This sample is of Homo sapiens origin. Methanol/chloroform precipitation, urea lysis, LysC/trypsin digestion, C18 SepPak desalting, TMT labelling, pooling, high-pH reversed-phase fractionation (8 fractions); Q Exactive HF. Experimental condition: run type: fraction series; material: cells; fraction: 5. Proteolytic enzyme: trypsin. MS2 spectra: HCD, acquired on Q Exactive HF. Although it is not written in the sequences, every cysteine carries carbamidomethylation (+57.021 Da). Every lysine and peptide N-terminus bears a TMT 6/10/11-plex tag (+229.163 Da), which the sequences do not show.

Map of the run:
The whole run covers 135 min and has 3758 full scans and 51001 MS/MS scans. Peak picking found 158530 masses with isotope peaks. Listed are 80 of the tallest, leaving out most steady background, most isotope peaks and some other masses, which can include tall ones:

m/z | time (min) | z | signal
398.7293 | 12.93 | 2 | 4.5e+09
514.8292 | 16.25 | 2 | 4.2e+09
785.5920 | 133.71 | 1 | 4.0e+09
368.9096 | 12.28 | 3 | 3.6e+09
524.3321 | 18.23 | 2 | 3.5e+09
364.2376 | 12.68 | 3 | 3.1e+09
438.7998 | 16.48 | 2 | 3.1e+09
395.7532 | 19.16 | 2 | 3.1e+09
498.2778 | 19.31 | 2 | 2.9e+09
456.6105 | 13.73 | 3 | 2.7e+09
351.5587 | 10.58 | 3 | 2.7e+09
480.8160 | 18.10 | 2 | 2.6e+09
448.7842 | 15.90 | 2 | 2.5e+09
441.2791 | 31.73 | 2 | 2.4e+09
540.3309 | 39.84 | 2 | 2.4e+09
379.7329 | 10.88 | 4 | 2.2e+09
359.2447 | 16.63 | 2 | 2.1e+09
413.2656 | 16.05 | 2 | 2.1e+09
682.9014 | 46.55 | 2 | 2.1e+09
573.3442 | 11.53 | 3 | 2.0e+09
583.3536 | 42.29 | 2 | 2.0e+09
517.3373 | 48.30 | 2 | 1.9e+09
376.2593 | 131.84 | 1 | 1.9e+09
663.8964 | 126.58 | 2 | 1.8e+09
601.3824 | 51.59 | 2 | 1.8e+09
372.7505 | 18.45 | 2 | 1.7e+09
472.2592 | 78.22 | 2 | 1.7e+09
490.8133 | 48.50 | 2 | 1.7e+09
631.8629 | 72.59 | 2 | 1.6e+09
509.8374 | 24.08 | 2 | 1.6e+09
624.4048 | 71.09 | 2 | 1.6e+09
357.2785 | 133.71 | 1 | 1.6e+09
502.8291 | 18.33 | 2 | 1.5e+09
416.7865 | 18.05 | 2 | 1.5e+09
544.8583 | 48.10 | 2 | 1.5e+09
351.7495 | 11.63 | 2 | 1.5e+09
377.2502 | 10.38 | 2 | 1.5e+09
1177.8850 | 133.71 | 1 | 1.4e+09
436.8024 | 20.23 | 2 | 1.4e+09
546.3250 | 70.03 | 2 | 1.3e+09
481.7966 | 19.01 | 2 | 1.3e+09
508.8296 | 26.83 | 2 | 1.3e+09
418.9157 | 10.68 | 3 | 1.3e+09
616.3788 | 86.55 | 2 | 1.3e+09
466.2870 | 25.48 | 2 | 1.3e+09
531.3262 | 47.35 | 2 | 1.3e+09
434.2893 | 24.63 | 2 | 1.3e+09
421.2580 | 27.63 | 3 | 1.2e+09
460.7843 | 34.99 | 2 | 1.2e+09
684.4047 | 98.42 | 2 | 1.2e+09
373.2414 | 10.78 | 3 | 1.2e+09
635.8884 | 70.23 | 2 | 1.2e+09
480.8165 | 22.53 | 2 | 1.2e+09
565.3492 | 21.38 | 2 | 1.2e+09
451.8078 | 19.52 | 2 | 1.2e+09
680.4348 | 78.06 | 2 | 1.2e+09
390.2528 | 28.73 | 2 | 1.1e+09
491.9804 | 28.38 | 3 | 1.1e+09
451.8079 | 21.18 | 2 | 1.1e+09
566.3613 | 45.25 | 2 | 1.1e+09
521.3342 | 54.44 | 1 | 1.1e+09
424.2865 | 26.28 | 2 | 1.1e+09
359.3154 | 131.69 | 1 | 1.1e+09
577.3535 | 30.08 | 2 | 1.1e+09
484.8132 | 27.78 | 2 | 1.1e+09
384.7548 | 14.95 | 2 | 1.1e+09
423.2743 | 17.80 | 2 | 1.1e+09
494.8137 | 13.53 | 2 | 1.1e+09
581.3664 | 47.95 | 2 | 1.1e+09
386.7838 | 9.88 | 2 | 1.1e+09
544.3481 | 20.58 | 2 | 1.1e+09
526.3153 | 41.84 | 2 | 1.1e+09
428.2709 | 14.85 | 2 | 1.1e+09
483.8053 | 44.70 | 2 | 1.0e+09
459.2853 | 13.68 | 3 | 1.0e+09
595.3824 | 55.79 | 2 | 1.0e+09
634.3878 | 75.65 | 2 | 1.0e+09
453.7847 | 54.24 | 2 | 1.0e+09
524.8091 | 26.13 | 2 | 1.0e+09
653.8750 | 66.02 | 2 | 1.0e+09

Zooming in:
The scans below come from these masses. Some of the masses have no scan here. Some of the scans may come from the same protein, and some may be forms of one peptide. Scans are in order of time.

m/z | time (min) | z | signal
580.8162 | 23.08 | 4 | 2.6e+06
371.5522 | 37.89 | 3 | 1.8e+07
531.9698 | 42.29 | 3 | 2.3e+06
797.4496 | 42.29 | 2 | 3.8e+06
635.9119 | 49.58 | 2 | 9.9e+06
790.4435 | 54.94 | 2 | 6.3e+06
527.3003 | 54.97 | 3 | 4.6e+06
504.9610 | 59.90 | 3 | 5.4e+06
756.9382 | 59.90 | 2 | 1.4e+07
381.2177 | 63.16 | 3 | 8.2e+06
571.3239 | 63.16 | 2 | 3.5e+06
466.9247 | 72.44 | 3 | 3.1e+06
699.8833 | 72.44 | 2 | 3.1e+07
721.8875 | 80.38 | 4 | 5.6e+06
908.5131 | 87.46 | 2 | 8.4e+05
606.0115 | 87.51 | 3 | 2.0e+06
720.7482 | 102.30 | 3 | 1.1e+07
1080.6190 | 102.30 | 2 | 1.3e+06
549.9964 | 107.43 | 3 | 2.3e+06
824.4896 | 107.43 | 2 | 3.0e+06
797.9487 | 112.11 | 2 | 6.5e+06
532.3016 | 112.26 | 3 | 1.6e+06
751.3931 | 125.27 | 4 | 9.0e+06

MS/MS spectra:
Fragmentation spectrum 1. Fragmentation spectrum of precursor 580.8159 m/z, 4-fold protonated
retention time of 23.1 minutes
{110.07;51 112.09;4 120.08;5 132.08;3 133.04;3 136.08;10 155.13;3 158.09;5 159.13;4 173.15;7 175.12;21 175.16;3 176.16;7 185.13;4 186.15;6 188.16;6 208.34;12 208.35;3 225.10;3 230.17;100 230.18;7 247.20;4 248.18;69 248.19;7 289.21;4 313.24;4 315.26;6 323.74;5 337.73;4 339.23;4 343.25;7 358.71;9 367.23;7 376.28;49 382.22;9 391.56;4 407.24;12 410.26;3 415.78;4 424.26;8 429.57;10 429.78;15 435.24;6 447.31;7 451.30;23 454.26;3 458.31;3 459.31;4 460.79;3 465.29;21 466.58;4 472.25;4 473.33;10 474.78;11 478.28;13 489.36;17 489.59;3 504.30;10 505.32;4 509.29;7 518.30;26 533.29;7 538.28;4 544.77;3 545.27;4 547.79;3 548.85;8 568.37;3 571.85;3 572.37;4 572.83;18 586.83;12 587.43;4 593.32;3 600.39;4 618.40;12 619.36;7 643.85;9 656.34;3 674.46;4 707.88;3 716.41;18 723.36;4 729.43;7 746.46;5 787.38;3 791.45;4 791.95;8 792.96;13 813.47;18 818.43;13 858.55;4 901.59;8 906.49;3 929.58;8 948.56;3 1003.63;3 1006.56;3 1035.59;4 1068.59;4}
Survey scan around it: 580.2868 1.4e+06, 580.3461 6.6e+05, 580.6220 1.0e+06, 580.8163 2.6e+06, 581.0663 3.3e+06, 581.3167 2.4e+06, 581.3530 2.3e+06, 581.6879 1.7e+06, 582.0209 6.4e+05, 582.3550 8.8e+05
Call: KMETSHNQCQELK
Reliability: 0.99
From: CAP-Gly domain-containing linker protein 1 (CLIP1, P30622)
Explained peaks: 376.28 (y1 +K), 489.36 (y2 +L), 618.40 (y3 +E), 746.46 (y4 +Q), 906.49 (y5 +C), 587.43 (b1 +K), 424.26 (b3 2+ +ME), 948.56 (b4 +T), 474.78 (b4 2+), 1035.59 (b5 +S), 518.30 (b5 2+), 586.83 (b6 2+ +H), 391.56 (b6 3+), 643.85 (b7 2+ +N), 429.57 (b7 3+), 707.88 (b8 2+ +Q), 472.25 (b8 3+), 600.39 (y3-H2O), 729.43 (y4-NH3), 509.29 (b5-H2O 2+), 110.07 (imm H), 133.04 (imm C(cam)), 230.17 (whole tag)
Likely also present: SKPSAPPNEK/3 at m/z 581.35, with 505.32 (y2), 619.36 (y3), 674.46 (b2), 716.41 (y4), 813.47 (y5), 858.55 (b4), 929.58 (b5), 1068.59 (y8)

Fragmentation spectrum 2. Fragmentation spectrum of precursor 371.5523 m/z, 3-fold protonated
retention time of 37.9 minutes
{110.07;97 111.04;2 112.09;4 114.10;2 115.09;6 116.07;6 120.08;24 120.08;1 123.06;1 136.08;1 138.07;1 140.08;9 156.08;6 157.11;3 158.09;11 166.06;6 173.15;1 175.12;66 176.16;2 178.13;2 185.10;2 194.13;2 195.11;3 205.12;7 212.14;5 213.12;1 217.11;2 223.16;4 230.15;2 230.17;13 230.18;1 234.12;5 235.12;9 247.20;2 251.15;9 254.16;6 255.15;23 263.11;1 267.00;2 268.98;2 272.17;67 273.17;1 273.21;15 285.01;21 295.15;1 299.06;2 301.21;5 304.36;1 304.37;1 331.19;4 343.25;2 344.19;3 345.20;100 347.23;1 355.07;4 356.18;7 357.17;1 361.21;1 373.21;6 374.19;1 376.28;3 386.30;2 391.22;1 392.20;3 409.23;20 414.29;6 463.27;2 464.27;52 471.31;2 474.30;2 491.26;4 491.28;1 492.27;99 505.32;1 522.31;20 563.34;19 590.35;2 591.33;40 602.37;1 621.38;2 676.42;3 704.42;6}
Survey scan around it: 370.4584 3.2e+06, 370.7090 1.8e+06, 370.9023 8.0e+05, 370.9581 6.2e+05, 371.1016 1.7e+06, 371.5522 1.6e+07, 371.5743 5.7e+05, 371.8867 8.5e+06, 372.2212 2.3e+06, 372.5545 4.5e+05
Call: DFVLHPR
Reliability: 0.99
From: E3 ubiquitin-protein ligase NEDD4 (NEDD4, P46934)
Explained peaks: 175.12 (y1 +R), 272.17 (y2 +P), 409.23 (y3 +H), 205.12 (y3 2+), 522.31 (y4 +L), 621.38 (y5 +V), 345.20 (b1 +D), 492.27 (b2 +F), 591.33 (b3 +V), 704.42 (b4 +L), 157.11 (y1-H2O), 158.09 (y1-NH3), 254.16 (y2-H2O), 255.15 (y2-NH3), 391.22 (y3-H2O), 392.20 (y3-NH3), 464.27 (a2), 563.34 (a3), 676.42 (a4), 223.16 (int LH-CO), 235.12 (int HP), 251.15 (int LH), 110.07 (imm H), 112.09 (imm R-NH3), 120.08 (imm F), 230.17 (whole tag)

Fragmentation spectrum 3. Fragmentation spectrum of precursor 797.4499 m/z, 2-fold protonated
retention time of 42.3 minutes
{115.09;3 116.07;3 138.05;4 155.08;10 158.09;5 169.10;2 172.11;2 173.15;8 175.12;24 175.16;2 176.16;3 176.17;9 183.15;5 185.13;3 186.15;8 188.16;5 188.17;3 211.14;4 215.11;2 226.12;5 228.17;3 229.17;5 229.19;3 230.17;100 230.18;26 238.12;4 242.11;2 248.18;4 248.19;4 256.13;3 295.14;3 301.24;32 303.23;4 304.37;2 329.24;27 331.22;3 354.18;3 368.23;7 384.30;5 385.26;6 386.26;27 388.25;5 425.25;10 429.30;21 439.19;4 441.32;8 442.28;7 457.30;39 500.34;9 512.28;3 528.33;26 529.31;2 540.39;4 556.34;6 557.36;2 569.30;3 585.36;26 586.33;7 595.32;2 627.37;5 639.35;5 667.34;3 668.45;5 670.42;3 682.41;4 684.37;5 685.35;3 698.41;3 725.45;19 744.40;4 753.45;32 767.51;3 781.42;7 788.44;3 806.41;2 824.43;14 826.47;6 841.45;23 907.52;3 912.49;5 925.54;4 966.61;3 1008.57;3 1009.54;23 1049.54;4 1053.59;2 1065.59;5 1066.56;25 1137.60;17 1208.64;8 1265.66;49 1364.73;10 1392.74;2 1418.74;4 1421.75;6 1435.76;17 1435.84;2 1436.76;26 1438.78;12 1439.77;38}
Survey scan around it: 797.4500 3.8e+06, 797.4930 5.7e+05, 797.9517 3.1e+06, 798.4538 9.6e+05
Call: VGAAGPAPGTGSGPLR
Reliability: 0.99
From: E3 ubiquitin-protein ligase HECTD3 (HECTD3, Q5T447)
Explained peaks: 175.12 (y1 +R), 385.26 (y3 +PL), 442.28 (y4 +G), 529.31 (y5 +S), 586.33 (y6 +G), 744.40 (y8 +GT), 841.45 (y9 +P), 912.49 (y10 +A), 1009.54 (y11 +P), 1066.56 (y12 +G), 1137.60 (y13 +A), 569.30 (y13 2+), 1208.64 (y14 +A), 1265.66 (y15 +G), 329.24 (b1 +V), 386.26 (b2 +G), 457.30 (b3 +A), 528.33 (b4 +A), 585.36 (b5 +G), 682.41 (b6 +P), 753.45 (b7 +A), 907.52 (b9 +PG), 1008.57 (b10 +T), 1065.59 (b11 +G), 158.09 (y1-NH3), 368.23 (y3-NH3), 425.25 (y4-NH3), 512.28 (y5-NH3), 824.43 (y9-NH3), 1049.54 (y12-NH3), 301.24 (a1), 429.30 (a3), 500.34 (a4), 557.36 (a5), 725.45 (a7), 788.44 (prec-H2O 2+), 155.08 (int GP), 169.10 (int PA), 183.15 (int PL-CO), 211.14 (int PL), 226.12 (int AGP), 238.12 (int PGT-H2O), 242.11 (int SGP), 256.13 (int PGT), 230.17 (whole tag)

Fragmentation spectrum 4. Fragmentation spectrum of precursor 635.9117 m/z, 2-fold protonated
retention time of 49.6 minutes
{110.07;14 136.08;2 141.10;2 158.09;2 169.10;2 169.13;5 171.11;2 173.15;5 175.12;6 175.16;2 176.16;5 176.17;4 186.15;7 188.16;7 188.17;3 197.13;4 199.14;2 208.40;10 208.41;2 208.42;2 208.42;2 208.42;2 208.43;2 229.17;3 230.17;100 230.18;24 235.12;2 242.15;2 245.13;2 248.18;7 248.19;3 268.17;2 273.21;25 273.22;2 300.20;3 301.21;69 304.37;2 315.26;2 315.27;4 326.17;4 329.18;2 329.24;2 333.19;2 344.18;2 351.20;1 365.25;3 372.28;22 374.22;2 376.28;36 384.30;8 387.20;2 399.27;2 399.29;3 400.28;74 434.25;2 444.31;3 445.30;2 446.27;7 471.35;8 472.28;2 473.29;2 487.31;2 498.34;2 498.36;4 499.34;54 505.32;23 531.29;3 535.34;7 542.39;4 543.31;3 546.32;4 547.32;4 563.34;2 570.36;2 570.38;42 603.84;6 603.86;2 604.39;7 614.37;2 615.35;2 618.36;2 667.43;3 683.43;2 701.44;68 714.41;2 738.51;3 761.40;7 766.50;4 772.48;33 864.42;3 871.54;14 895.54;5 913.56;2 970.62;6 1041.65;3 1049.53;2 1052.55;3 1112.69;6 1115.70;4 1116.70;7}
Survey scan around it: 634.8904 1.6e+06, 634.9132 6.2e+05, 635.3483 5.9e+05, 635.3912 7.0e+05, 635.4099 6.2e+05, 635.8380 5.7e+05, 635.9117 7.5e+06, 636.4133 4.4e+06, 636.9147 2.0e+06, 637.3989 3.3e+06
Call: AVVAPVEK
Reliability: 0.99
From: CAP-Gly domain-containing linker protein 1 (CLIP1, P30622) (or a close relative)
Explained peaks: 376.28 (y1 +K), 505.32 (y2 +E), 604.39 (y3 +V), 701.44 (y4 +P), 772.48 (y5 +A), 871.54 (y6 +V), 970.62 (y7 +V), 301.21 (b1 +A), 400.28 (b2 +V), 499.34 (b3 +V), 570.38 (b4 +A), 667.43 (b5 +P), 766.50 (b6 +V), 895.54 (b7 +E), 487.31 (y2-H2O), 683.43 (y4-H2O), 273.21 (a1), 372.28 (a2), 471.35 (a3), 542.39 (a4), 738.51 (a6), 141.10 (int AP-CO), 169.10 (int AP), 169.13 (int PV-CO), 171.11 (int VA), 197.13 (int PV), 199.14 (int VV), 268.17 (int VAP), 326.17 (int PVE), 230.17 (whole tag)

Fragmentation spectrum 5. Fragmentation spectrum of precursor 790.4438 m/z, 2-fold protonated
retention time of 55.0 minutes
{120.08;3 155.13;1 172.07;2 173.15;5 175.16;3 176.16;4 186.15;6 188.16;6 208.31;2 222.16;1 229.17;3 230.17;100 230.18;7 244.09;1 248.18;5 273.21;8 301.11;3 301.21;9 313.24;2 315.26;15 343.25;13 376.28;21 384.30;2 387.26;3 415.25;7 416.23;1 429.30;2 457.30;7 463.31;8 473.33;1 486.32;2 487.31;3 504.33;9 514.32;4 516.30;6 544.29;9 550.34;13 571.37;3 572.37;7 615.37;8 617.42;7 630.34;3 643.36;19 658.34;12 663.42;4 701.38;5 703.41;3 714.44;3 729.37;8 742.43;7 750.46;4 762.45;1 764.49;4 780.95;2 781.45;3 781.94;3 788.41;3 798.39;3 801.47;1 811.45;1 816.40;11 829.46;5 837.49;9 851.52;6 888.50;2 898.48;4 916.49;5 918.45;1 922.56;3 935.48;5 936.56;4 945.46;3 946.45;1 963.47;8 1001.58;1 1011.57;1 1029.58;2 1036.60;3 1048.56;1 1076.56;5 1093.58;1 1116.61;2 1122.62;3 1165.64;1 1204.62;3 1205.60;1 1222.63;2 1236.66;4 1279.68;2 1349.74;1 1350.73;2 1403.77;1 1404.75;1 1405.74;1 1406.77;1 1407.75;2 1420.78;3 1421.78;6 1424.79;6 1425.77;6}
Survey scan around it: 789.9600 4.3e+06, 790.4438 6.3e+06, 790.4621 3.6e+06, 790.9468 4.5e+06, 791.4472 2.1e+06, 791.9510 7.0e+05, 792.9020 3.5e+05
Call: ANENASFLQK
Reliability: 0.99
From: CAP-Gly domain-containing linker protein 1 (CLIP1, P30622)
Explained peaks: 376.28 (y1 +K), 504.33 (y2 +Q), 617.42 (y3 +L), 764.49 (y4 +F), 851.52 (y5 +S), 922.56 (y6 +A), 1036.60 (y7 +N), 1165.64 (y8 +E), 1279.68 (y9 +N), 301.21 (b1 +A), 415.25 (b2 +N), 544.29 (b3 +E), 658.34 (b4 +N), 729.37 (b5 +A), 816.40 (b6 +S), 963.47 (b7 +F), 1076.56 (b8 +L), 1204.62 (b9 +Q), 486.32 (y2-H2O), 487.31 (y2-NH3), 798.39 (b6-H2O), 945.46 (b7-H2O), 946.45 (b7-NH3), 273.21 (a1), 387.26 (a2), 516.30 (a3), 630.34 (a4), 701.38 (a5), 788.41 (a6), 935.48 (a7), 1048.56 (a8), 781.45 (prec-H2O 2+), 781.94 (prec-NH3 2+), 120.08 (imm F), 230.17 (whole tag)

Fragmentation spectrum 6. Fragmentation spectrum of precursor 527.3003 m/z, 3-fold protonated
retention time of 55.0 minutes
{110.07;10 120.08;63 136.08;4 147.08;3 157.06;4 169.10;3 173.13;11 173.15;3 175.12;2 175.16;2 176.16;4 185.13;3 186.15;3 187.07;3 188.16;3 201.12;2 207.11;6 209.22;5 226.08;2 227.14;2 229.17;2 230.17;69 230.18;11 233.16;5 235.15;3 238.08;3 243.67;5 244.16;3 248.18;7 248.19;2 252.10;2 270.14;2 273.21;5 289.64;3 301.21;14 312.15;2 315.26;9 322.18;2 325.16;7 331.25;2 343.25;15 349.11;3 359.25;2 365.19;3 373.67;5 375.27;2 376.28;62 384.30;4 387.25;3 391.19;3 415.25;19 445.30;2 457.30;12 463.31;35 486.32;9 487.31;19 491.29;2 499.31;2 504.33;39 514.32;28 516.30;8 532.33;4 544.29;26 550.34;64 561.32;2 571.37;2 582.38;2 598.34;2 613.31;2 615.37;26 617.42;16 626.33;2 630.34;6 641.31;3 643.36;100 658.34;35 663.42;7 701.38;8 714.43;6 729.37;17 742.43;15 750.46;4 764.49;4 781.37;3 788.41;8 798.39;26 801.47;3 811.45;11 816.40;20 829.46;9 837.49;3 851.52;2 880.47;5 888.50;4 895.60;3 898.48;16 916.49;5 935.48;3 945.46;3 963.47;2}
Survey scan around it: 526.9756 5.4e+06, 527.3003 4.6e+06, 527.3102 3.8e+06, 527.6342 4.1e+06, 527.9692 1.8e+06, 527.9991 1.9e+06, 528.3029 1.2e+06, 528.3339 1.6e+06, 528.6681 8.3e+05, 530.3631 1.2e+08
The same neutral mass as scan 5, in a different charge state and at about the same time. The peaks in common include that scan's b5, b6, b7, y1, y2, y3, y4 and y5.
Call: ANENASFLQK
Reliability: 0.99
From: CAP-Gly domain-containing linker protein 1 (CLIP1, P30622)
Explained peaks: 376.28 (y1 +K), 504.33 (y2 +Q), 617.42 (y3 +L), 764.49 (y4 +F), 851.52 (y5 +S), 301.21 (b1 +A), 415.25 (b2 +N), 544.29 (b3 +E), 658.34 (b4 +N), 729.37 (b5 +A), 816.40 (b6 +S), 963.47 (b7 +F), 359.25 (y1-NH3), 486.32 (y2-H2O), 487.31 (y2-NH3), 244.16 (y2-NH3 2+), 641.31 (b4-NH3), 798.39 (b6-H2O), 945.46 (b7-H2O), 273.21 (a1), 387.25 (a2), 516.30 (a3), 630.34 (a4), 701.38 (a5), 788.41 (a6), 935.48 (a7), 120.08 (imm F), 230.17 (whole tag)

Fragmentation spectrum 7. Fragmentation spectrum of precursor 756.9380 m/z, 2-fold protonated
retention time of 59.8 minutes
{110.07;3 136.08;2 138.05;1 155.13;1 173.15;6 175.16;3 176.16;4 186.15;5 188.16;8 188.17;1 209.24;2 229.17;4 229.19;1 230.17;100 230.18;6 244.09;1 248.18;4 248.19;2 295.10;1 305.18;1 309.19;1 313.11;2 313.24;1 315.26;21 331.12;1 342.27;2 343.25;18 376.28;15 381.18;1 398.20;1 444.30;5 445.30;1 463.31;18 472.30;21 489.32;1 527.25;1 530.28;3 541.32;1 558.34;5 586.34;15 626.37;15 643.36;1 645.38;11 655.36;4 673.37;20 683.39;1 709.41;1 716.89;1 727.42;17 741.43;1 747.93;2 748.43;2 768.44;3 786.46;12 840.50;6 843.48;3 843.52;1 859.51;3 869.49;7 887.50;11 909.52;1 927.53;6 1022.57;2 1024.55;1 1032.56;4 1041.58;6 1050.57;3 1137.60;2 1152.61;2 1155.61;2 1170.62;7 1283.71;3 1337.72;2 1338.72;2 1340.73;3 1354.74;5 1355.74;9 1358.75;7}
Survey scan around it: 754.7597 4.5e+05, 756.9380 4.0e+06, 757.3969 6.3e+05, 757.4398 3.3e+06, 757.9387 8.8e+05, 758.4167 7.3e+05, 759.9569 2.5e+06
Call: IENSLTYSK
Reliability: 0.99
From: ELMO domain-containing protein 2 (ELMOD2, Q8IZ81)
Explained peaks: 376.28 (y1 +K), 463.31 (y2 +S), 626.37 (y3 +Y), 727.42 (y4 +T), 840.50 (y5 +L), 927.53 (y6 +S), 1041.58 (y7 +N), 1170.62 (y8 +E), 343.25 (b1 +I), 472.30 (b2 +E), 586.34 (b3 +N), 673.37 (b4 +S), 786.46 (b5 +L), 887.50 (b6 +T), 1050.57 (b7 +Y), 1137.60 (b8 +S), 445.30 (y2-H2O), 709.41 (y4-H2O), 909.52 (y6-H2O), 1024.55 (y7-NH3), 1152.61 (y8-H2O), 655.36 (b4-H2O), 768.44 (b5-H2O), 869.49 (b6-H2O), 1032.56 (b7-H2O), 315.26 (a1), 444.30 (a2), 558.34 (a3), 645.38 (a4), 859.51 (a6), 1022.57 (a7), 747.93 (prec-H2O 2+), 748.43 (prec-NH3 2+), 244.09 (int EN), 313.11 (int ENS-H2O), 331.12 (int ENS), 136.08 (imm Y), 230.17 (whole tag)

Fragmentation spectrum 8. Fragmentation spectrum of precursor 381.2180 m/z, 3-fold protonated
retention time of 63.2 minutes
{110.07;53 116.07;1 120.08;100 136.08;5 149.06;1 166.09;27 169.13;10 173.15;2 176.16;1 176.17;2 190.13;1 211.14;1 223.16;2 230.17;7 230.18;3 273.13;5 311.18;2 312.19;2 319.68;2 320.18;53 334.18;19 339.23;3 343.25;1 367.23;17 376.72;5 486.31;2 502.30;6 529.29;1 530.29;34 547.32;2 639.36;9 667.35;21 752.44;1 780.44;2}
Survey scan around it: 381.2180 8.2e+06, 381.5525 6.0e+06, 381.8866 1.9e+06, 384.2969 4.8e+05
Call: HYHIPVF
Reliability: 0.90
From: Inactive ubiquitin thioesterase OTULINL (OTULINL, Q9NUU6)
Explained peaks: 166.09 (y1 +F), 367.23 (b1 +H), 530.29 (b2 +Y), 667.35 (b3 +H), 334.18 (b3 2+), 780.44 (b4 +I), 339.23 (a1), 502.30 (a2), 639.36 (a3), 752.44 (a4), 211.14 (int IP), 110.07 (imm H), 120.08 (imm F), 136.08 (imm Y), 230.17 (whole tag)

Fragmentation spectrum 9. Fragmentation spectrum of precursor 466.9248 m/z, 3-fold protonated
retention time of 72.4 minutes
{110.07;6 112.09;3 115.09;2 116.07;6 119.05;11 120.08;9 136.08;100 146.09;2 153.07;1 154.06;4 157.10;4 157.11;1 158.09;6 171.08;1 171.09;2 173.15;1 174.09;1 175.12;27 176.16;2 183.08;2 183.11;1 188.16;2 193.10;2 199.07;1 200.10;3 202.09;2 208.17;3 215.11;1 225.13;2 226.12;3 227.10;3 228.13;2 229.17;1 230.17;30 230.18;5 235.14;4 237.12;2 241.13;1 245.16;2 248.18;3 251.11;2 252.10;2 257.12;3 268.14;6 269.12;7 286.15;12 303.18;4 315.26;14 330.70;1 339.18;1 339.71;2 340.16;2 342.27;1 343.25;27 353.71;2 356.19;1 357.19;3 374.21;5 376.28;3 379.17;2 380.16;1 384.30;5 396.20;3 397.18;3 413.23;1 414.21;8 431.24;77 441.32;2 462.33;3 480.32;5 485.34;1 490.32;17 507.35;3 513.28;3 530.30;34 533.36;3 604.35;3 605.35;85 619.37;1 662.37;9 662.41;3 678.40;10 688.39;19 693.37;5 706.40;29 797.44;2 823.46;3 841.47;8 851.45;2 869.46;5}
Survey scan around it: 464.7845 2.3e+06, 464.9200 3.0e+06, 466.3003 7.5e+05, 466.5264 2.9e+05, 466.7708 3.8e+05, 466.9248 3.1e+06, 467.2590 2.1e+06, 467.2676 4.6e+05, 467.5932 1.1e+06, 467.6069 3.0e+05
Call: IFDTYVGAQR
Reliability: 0.99
From: ELMO domain-containing protein 2 (ELMOD2, Q8IZ81)
Explained peaks: 175.12 (y1 +R), 303.18 (y2 +Q), 374.21 (y3 +A), 431.24 (y4 +G), 530.30 (y5 +V), 693.37 (y6 +Y), 343.25 (b1 +I), 490.32 (b2 +F), 605.35 (b3 +D), 706.40 (b4 +T), 869.46 (b5 +Y), 157.11 (y1-H2O), 158.09 (y1-NH3), 286.15 (y2-NH3), 357.19 (y3-NH3), 413.23 (y4-H2O), 414.21 (y4-NH3), 513.28 (y5-NH3), 688.39 (b4-H2O), 851.45 (b5-H2O), 315.26 (a1), 462.33 (a2), 678.40 (a4), 841.47 (a5), 157.10 (int VG), 200.10 (int AQ), 228.13 (int VGA), 257.12 (int GAQ), 356.19 (int VGAQ), 112.09 (imm R-NH3), 120.08 (imm F), 136.08 (imm Y), 230.17 (whole tag)

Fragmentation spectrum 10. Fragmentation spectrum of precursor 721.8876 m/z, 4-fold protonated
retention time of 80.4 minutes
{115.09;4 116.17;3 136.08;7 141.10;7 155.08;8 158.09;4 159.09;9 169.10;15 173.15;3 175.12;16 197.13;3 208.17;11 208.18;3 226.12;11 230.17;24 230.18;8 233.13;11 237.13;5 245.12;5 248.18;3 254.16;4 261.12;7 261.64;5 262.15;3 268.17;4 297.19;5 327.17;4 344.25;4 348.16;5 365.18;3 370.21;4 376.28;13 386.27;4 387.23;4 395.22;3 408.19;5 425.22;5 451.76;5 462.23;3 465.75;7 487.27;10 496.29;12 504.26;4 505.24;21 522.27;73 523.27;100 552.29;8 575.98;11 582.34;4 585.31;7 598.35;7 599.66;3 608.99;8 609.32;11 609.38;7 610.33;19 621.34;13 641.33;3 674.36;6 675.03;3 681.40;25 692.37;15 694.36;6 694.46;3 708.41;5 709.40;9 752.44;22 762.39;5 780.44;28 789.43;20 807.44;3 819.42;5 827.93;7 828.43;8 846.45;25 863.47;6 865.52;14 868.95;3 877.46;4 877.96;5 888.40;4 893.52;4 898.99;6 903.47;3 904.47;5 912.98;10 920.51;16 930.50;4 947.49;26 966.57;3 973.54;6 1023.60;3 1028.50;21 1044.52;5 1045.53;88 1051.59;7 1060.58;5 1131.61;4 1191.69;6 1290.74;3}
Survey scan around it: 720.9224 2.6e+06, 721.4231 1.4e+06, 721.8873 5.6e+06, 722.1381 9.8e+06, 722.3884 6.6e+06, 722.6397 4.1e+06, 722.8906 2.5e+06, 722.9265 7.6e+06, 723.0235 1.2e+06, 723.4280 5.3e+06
Call: RTQWEDPRLENVAITGPAVPYSR
Reliability: 0.99
From: E3 ubiquitin-protein ligase NEDD4 (NEDD4, P46934)
Explained peaks: 175.12 (y1 +R), 262.15 (y2 +S), 425.22 (y3 +Y), 522.27 (y4 +P), 261.64 (y4 2+), 621.34 (y5 +V), 692.37 (y6 +A), 789.43 (y7 +P), 395.22 (y7 2+), 846.45 (y8 +G), 947.49 (y9 +T), 1060.58 (y10 +I), 1131.61 (y11 +A), 920.51 (y17 2+), 386.27 (b1 +R), 930.50 (b5), 465.75 (b5 2+), 1045.53 (b6 +D), 523.27 (b6 2+), 827.93 (b11 2+), 552.29 (b11 3+), 877.46 (b12 2+ +V), 585.31 (b12 3+), 912.98 (b13 2+ +A), 608.99 (b13 3+), 158.09 (y1-NH3), 245.12 (y2-NH3), 408.19 (y3-NH3), 504.26 (y4-H2O), 505.24 (y4-NH3), 674.36 (y6-H2O), 828.43 (y8-H2O), 863.47 (y16-NH3 2+), 598.35 (b3-NH3), 1028.50 (b6-NH3), 641.33 (b8-NH3 2+), 762.39 (b10-NH3 2+), 819.42 (b11-NH3 2+), 868.95 (b12-NH3 2+), 904.47 (b13-NH3 2+), 141.10 (int PA-CO), 155.08 (int GP), 169.10 (int PA), 197.13 (int VP), 226.12 (int GPA), 233.13 (int PY-CO), 254.16 (int PR), 261.12 (int PY), 268.17 (int PAV), 327.17 (int TGPA), 348.16 (int PYS), 496.29 (int PRLE), 610.33 (int PRLEN), 709.40 (int PRLENV), 136.08 (imm Y), 159.09 (imm W), 230.17 (whole tag), 609.32 (b13 3+ isotope), 877.96 (b12 2+ isotope)

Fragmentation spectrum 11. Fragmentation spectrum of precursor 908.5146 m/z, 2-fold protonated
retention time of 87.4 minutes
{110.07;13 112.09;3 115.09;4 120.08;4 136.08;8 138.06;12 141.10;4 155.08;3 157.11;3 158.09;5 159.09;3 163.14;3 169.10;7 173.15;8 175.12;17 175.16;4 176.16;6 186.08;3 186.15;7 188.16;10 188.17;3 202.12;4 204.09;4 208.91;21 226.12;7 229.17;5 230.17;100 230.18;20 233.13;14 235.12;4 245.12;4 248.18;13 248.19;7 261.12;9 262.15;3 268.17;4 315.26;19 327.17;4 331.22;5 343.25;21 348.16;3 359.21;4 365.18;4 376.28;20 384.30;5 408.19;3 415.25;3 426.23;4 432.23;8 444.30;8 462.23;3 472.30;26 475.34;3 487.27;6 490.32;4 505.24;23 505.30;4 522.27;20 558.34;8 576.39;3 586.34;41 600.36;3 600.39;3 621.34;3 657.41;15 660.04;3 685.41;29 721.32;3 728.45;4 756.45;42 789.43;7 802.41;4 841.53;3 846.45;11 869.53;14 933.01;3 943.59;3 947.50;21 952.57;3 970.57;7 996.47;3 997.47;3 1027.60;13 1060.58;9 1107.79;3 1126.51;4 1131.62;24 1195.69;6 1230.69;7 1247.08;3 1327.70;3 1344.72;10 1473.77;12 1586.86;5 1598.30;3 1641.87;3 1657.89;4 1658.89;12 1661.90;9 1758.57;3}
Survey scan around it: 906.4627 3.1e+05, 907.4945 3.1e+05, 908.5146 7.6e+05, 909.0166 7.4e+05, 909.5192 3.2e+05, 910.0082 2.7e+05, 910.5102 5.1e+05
Compared with scan 10, this peptide measures about 1068.51 Da lighter. The peaks in common include that scan's y2, y4, y5, y7, y8, y9, y10 and y11.
Call: LENVAITGPAVPYSR
Reliability: 0.99
From: E3 ubiquitin-protein ligase NEDD4 (NEDD4, P46934)
Explained peaks: 175.12 (y1 +R), 262.15 (y2 +S), 522.27 (y4 +PY), 621.34 (y5 +V), 789.43 (y7 +PA), 846.45 (y8 +G), 947.50 (y9 +T), 1060.58 (y10 +I), 1131.62 (y11 +A), 1230.69 (y12 +V), 1344.72 (y13 +N), 1473.77 (y14 +E), 343.25 (b1 +L), 472.30 (b2 +E), 586.34 (b3 +N), 685.41 (b4 +V), 756.45 (b5 +A), 869.53 (b6 +I), 970.57 (b7 +T), 1027.60 (b8 +G), 1195.69 (b10 +PA), 157.11 (y1-H2O), 158.09 (y1-NH3), 245.12 (y2-NH3), 408.19 (y3-NH3), 505.24 (y4-NH3), 1327.70 (y13-NH3), 952.57 (b7-H2O), 315.26 (a1), 444.30 (a2), 558.34 (a3), 657.41 (a4), 728.45 (a5), 841.53 (a6), 141.10 (int PA-CO), 155.08 (int GP), 169.10 (int PA), 226.12 (int GPA), 233.13 (int PY-CO), 261.12 (int PY), 268.17 (int PAV), 327.17 (int TGPA), 348.16 (int PYS), 112.09 (imm R-NH3), 136.08 (imm Y), 230.17 (whole tag)

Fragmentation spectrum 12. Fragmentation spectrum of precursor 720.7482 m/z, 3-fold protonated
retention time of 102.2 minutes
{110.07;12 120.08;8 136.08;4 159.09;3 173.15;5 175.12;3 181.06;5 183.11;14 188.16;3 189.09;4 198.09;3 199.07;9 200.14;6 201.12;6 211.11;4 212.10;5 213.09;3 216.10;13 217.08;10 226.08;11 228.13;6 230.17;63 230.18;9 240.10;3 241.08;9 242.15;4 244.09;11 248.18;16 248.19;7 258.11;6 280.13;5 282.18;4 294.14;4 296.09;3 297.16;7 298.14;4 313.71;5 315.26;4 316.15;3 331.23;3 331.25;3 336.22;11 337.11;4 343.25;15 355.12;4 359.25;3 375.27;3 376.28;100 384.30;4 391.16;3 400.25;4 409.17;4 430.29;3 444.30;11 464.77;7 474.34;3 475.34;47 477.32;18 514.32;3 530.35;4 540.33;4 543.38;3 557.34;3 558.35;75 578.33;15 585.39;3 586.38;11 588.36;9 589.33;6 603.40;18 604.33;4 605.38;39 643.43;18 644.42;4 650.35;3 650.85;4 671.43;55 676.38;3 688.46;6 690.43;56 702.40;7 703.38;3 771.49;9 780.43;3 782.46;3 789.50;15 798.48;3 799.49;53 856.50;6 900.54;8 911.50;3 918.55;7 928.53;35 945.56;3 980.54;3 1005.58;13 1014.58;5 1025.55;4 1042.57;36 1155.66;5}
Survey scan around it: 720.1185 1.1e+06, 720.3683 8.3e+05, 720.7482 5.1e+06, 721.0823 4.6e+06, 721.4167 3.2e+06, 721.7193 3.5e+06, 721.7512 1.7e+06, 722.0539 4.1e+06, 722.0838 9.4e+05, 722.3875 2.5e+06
Call: LTNLQENLSEVSQVK
Reliability: 0.99
From: CAP-Gly domain-containing linker protein 1 (CLIP1, P30622)
Explained peaks: 376.28 (y1 +K), 475.34 (y2 +V), 603.40 (y3 +Q), 690.43 (y4 +S), 789.50 (y5 +V), 918.55 (y6 +E), 1005.58 (y7 +S), 343.25 (b1 +L), 444.30 (b2 +T), 558.35 (b3 +N), 671.43 (b4 +L), 799.49 (b5 +Q), 928.53 (b6 +E), 1042.57 (b7 +N), 1155.66 (b8 +L), 359.25 (y1-NH3), 585.39 (y3-H2O), 586.38 (y3-NH3), 771.49 (y5-H2O), 900.54 (y6-H2O), 540.33 (b3-H2O), 782.46 (b5-NH3), 911.50 (b6-NH3), 1025.55 (b7-NH3), 315.26 (a1), 530.35 (a3), 643.43 (a4), 1014.58 (a7), 183.11 (int LS-H2O), 189.09 (int SE-CO), 198.09 (int TN-H2O), 199.07 (int SE-H2O), 200.14 (int NL-CO), 201.12 (int LS), 216.10 (int TN), 217.08 (int SE), 226.08 (int EN-H2O), 228.13 (int NL), 240.10 (int QE-H2O), 242.15 (int LQ), 244.09 (int EN), 258.11 (int QE), 298.14 (int SEV-H2O), 316.15 (int SEV), 230.17 (whole tag)

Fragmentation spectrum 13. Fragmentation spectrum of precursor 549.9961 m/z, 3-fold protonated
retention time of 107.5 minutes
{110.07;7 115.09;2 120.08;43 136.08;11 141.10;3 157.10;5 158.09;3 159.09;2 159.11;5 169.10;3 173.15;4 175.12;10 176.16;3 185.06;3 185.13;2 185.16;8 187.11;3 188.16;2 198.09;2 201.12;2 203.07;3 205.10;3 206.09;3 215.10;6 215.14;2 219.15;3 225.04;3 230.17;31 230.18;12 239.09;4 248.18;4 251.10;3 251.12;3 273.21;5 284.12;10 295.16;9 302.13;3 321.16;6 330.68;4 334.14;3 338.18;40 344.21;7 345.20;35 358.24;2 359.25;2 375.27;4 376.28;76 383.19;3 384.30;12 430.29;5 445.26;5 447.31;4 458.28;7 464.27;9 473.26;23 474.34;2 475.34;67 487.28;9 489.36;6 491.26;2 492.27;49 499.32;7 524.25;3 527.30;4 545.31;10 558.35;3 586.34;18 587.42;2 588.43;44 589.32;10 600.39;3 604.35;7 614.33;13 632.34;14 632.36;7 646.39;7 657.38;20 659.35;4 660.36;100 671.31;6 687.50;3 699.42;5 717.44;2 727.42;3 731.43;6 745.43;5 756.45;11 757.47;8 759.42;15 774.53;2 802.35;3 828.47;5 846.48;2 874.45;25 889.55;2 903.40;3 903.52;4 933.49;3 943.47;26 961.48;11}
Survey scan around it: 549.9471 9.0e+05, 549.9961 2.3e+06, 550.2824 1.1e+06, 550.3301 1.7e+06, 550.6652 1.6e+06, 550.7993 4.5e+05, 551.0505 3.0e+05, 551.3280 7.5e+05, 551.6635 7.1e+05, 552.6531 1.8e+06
Call: DFPAVDSVLVK
Reliability: 0.99
From: E3 ubiquitin-protein ligase HECTD3 (HECTD3, Q5T447)
Explained peaks: 376.28 (y1 +K), 475.34 (y2 +V), 588.43 (y3 +L), 687.50 (y4 +V), 774.53 (y5 +S), 889.55 (y6 +D), 345.20 (b1 +D), 492.27 (b2 +F), 589.32 (b3 +P), 660.36 (b4 +A), 759.42 (b5 +V), 874.45 (b6 +D), 961.48 (b7 +S), 359.25 (y1-NH3), 943.47 (b7-H2O), 464.27 (a2), 632.36 (a4), 731.43 (a5), 933.49 (a7), 141.10 (int PA-CO), 159.11 (int SV-CO), 169.10 (int PA), 185.06 (int DS-H2O), 187.11 (int SV), 203.07 (int DS), 215.10 (int VD), 284.12 (int VDS-H2O), 302.13 (int VDS), 383.19 (int PAVD), 120.08 (imm F), 230.17 (whole tag)

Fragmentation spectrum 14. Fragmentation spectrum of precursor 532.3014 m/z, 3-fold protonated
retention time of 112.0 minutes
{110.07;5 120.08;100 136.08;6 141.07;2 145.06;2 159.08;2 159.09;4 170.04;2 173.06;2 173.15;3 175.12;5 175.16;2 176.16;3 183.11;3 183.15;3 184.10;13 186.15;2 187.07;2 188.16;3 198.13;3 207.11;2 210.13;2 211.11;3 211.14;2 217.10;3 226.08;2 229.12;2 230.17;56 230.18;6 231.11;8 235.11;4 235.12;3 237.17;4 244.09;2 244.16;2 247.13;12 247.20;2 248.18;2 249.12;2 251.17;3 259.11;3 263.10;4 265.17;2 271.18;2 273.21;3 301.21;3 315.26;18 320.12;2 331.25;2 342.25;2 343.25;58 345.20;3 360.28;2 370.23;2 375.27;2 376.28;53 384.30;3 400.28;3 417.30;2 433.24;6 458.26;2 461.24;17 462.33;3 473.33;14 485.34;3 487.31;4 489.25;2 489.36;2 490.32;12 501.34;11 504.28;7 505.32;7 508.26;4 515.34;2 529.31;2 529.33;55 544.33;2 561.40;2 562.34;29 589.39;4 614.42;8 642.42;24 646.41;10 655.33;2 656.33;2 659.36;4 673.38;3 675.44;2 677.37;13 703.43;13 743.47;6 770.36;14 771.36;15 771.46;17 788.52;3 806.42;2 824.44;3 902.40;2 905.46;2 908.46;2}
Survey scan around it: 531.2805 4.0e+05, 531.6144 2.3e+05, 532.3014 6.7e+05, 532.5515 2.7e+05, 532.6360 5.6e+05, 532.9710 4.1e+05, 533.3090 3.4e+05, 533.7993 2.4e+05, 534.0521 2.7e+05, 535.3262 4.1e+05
Call: LWIEFDGEK
Reliability: 0.99
From: E3 ubiquitin-protein ligase NEDD4 (NEDD4, P46934)
Explained peaks: 376.28 (y1 +K), 505.32 (y2 +E), 562.34 (y3 +G), 677.37 (y4 +D), 824.44 (y5 +F), 343.25 (b1 +L), 529.33 (b2 +W), 642.42 (b3 +I), 771.46 (b4 +E), 487.31 (y2-H2O), 244.16 (y2-H2O 2+), 544.33 (y3-H2O), 659.36 (y4-H2O), 806.42 (y5-H2O), 315.26 (a1), 501.34 (a2), 614.42 (a3), 743.47 (a4), 145.06 (int DG-CO), 159.08 (int GE-CO), 173.06 (int DG), 187.07 (int GE), 235.11 (int FD-CO), 263.10 (int FD), 320.12 (int FDG), 120.08 (imm F), 159.09 (imm W), 230.17 (whole tag)

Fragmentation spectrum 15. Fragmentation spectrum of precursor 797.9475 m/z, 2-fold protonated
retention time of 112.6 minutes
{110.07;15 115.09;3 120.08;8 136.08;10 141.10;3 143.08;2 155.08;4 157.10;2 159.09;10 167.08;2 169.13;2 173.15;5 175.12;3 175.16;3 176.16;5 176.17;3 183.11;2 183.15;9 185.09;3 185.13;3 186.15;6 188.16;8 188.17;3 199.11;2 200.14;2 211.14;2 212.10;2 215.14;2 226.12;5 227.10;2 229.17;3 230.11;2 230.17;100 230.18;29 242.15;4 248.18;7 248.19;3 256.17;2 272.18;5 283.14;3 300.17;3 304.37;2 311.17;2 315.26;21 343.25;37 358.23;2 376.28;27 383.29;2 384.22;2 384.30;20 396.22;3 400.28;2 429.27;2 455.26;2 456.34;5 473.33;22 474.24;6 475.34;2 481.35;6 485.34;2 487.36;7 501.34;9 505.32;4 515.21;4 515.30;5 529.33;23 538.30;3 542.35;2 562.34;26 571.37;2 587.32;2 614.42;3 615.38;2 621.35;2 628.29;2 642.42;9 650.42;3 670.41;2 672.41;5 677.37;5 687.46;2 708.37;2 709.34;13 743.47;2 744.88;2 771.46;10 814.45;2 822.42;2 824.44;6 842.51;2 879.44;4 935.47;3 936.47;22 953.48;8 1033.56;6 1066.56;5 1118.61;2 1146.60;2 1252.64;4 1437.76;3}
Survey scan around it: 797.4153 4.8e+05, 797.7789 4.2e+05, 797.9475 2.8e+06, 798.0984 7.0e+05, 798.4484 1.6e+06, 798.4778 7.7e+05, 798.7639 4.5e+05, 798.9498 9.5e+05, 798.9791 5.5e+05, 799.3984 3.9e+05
Same neutral mass as scan 14, at another charge. Recurring here: scan 14's b2, b3, b4, y1, y2, y3, y4 and y5.
Call: LWIEFDGEK
Reliability: 0.99
From: E3 ubiquitin-protein ligase NEDD4 (NEDD4, P46934)
Explained peaks: 376.28 (y1 +K), 505.32 (y2 +E), 562.34 (y3 +G), 677.37 (y4 +D), 824.44 (y5 +F), 953.48 (y6 +E), 1066.56 (y7 +I), 1252.64 (y8 +W), 343.25 (b1 +L), 529.33 (b2 +W), 642.42 (b3 +I), 771.46 (b4 +E), 1033.56 (b6 +FD), 935.47 (y6-H2O), 315.26 (a1), 501.34 (a2), 614.42 (a3), 743.47 (a4), 120.08 (imm F), 159.09 (imm W), 230.17 (whole tag)

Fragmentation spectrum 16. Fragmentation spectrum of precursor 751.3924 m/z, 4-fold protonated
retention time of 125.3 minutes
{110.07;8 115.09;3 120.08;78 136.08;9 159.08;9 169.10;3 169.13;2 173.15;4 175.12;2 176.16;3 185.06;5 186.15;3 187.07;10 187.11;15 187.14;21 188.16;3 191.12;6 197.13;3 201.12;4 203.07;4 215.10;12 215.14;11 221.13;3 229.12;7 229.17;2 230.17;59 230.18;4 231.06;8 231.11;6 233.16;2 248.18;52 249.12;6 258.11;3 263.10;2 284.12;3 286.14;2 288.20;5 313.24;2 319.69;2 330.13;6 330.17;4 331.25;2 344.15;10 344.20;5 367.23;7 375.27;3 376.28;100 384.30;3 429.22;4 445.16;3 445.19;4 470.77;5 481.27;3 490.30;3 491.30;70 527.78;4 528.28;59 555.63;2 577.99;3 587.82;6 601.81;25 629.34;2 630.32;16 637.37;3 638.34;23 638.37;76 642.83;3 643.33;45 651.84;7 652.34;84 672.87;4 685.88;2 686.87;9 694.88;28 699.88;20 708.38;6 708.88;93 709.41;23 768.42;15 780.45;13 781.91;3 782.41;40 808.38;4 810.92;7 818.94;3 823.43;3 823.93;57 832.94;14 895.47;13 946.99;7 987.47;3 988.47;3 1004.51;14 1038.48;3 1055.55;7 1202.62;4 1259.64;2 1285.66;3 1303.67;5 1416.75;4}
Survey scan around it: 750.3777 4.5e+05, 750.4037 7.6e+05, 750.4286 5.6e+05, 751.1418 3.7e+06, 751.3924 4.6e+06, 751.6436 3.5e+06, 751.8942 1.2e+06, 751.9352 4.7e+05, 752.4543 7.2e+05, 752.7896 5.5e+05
Call: unassigned

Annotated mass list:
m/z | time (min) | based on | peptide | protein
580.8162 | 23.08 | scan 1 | KMETSHNQCQELK | CLIP1
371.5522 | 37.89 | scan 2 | DFVLHPR | NEDD4
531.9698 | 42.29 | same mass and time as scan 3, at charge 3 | VGAAGPAPGTGSGPLR | HECTD3
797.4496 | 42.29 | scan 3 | VGAAGPAPGTGSGPLR | HECTD3
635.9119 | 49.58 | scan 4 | AVVAPVEK | CLIP1 (or a close relative)
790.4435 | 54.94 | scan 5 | ANENASFLQK | CLIP1
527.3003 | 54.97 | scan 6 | ANENASFLQK | CLIP1
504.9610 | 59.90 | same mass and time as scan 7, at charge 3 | IENSLTYSK | ELMOD2
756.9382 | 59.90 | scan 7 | IENSLTYSK | ELMOD2
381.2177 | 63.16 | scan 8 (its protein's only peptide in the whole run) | HYHIPVF | OTULINL (rests on one peptide)
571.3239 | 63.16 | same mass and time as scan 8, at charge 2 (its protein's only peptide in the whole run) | HYHIPVF | OTULINL (rests on one peptide)
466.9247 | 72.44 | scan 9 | IFDTYVGAQR | ELMOD2
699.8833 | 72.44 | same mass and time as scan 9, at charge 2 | IFDTYVGAQR | ELMOD2
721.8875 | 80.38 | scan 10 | RTQWEDPRLENVAITGPAVPYSR | NEDD4
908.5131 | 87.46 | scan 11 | LENVAITGPAVPYSR | NEDD4
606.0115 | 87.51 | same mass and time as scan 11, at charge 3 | LENVAITGPAVPYSR | NEDD4
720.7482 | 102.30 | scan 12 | LTNLQENLSEVSQVK | CLIP1
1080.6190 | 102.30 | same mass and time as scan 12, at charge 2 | LTNLQENLSEVSQVK | CLIP1
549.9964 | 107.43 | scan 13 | DFPAVDSVLVK | HECTD3
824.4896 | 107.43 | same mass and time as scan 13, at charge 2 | DFPAVDSVLVK | HECTD3
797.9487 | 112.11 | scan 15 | LWIEFDGEK | NEDD4
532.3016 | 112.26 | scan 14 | LWIEFDGEK | NEDD4
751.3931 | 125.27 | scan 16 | unlabelled | -

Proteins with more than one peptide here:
- Scans 1, 4, 5, 6 and 12: 4 peptides of CAP-Gly domain-containing linker protein 1 (CLIP1, P30622). These scans cover residues 28-35, 832-846, 968-977 and 1014-1026 of its 1438 residues. 1 of the peptides could also come from a close relative.
- Scans 2, 10, 11, 14 and 15: 4 peptides of E3 ubiquitin-protein ligase NEDD4 (NEDD4, P46934). These scans cover residues 547-553, 917-939 and 992-1000 of its 1319 residues.
- Scans 3 and 13: 2 peptides of E3 ubiquitin-protein ligase HECTD3 (HECTD3, Q5T447). These scans cover residues 75-90 and 637-647 of its 861 residues.
- Scans 7 and 9: 2 peptides of ELMO domain-containing protein 2 (ELMOD2, Q8IZ81). These scans cover residues 34-43 and 47-55 of its 293 residues.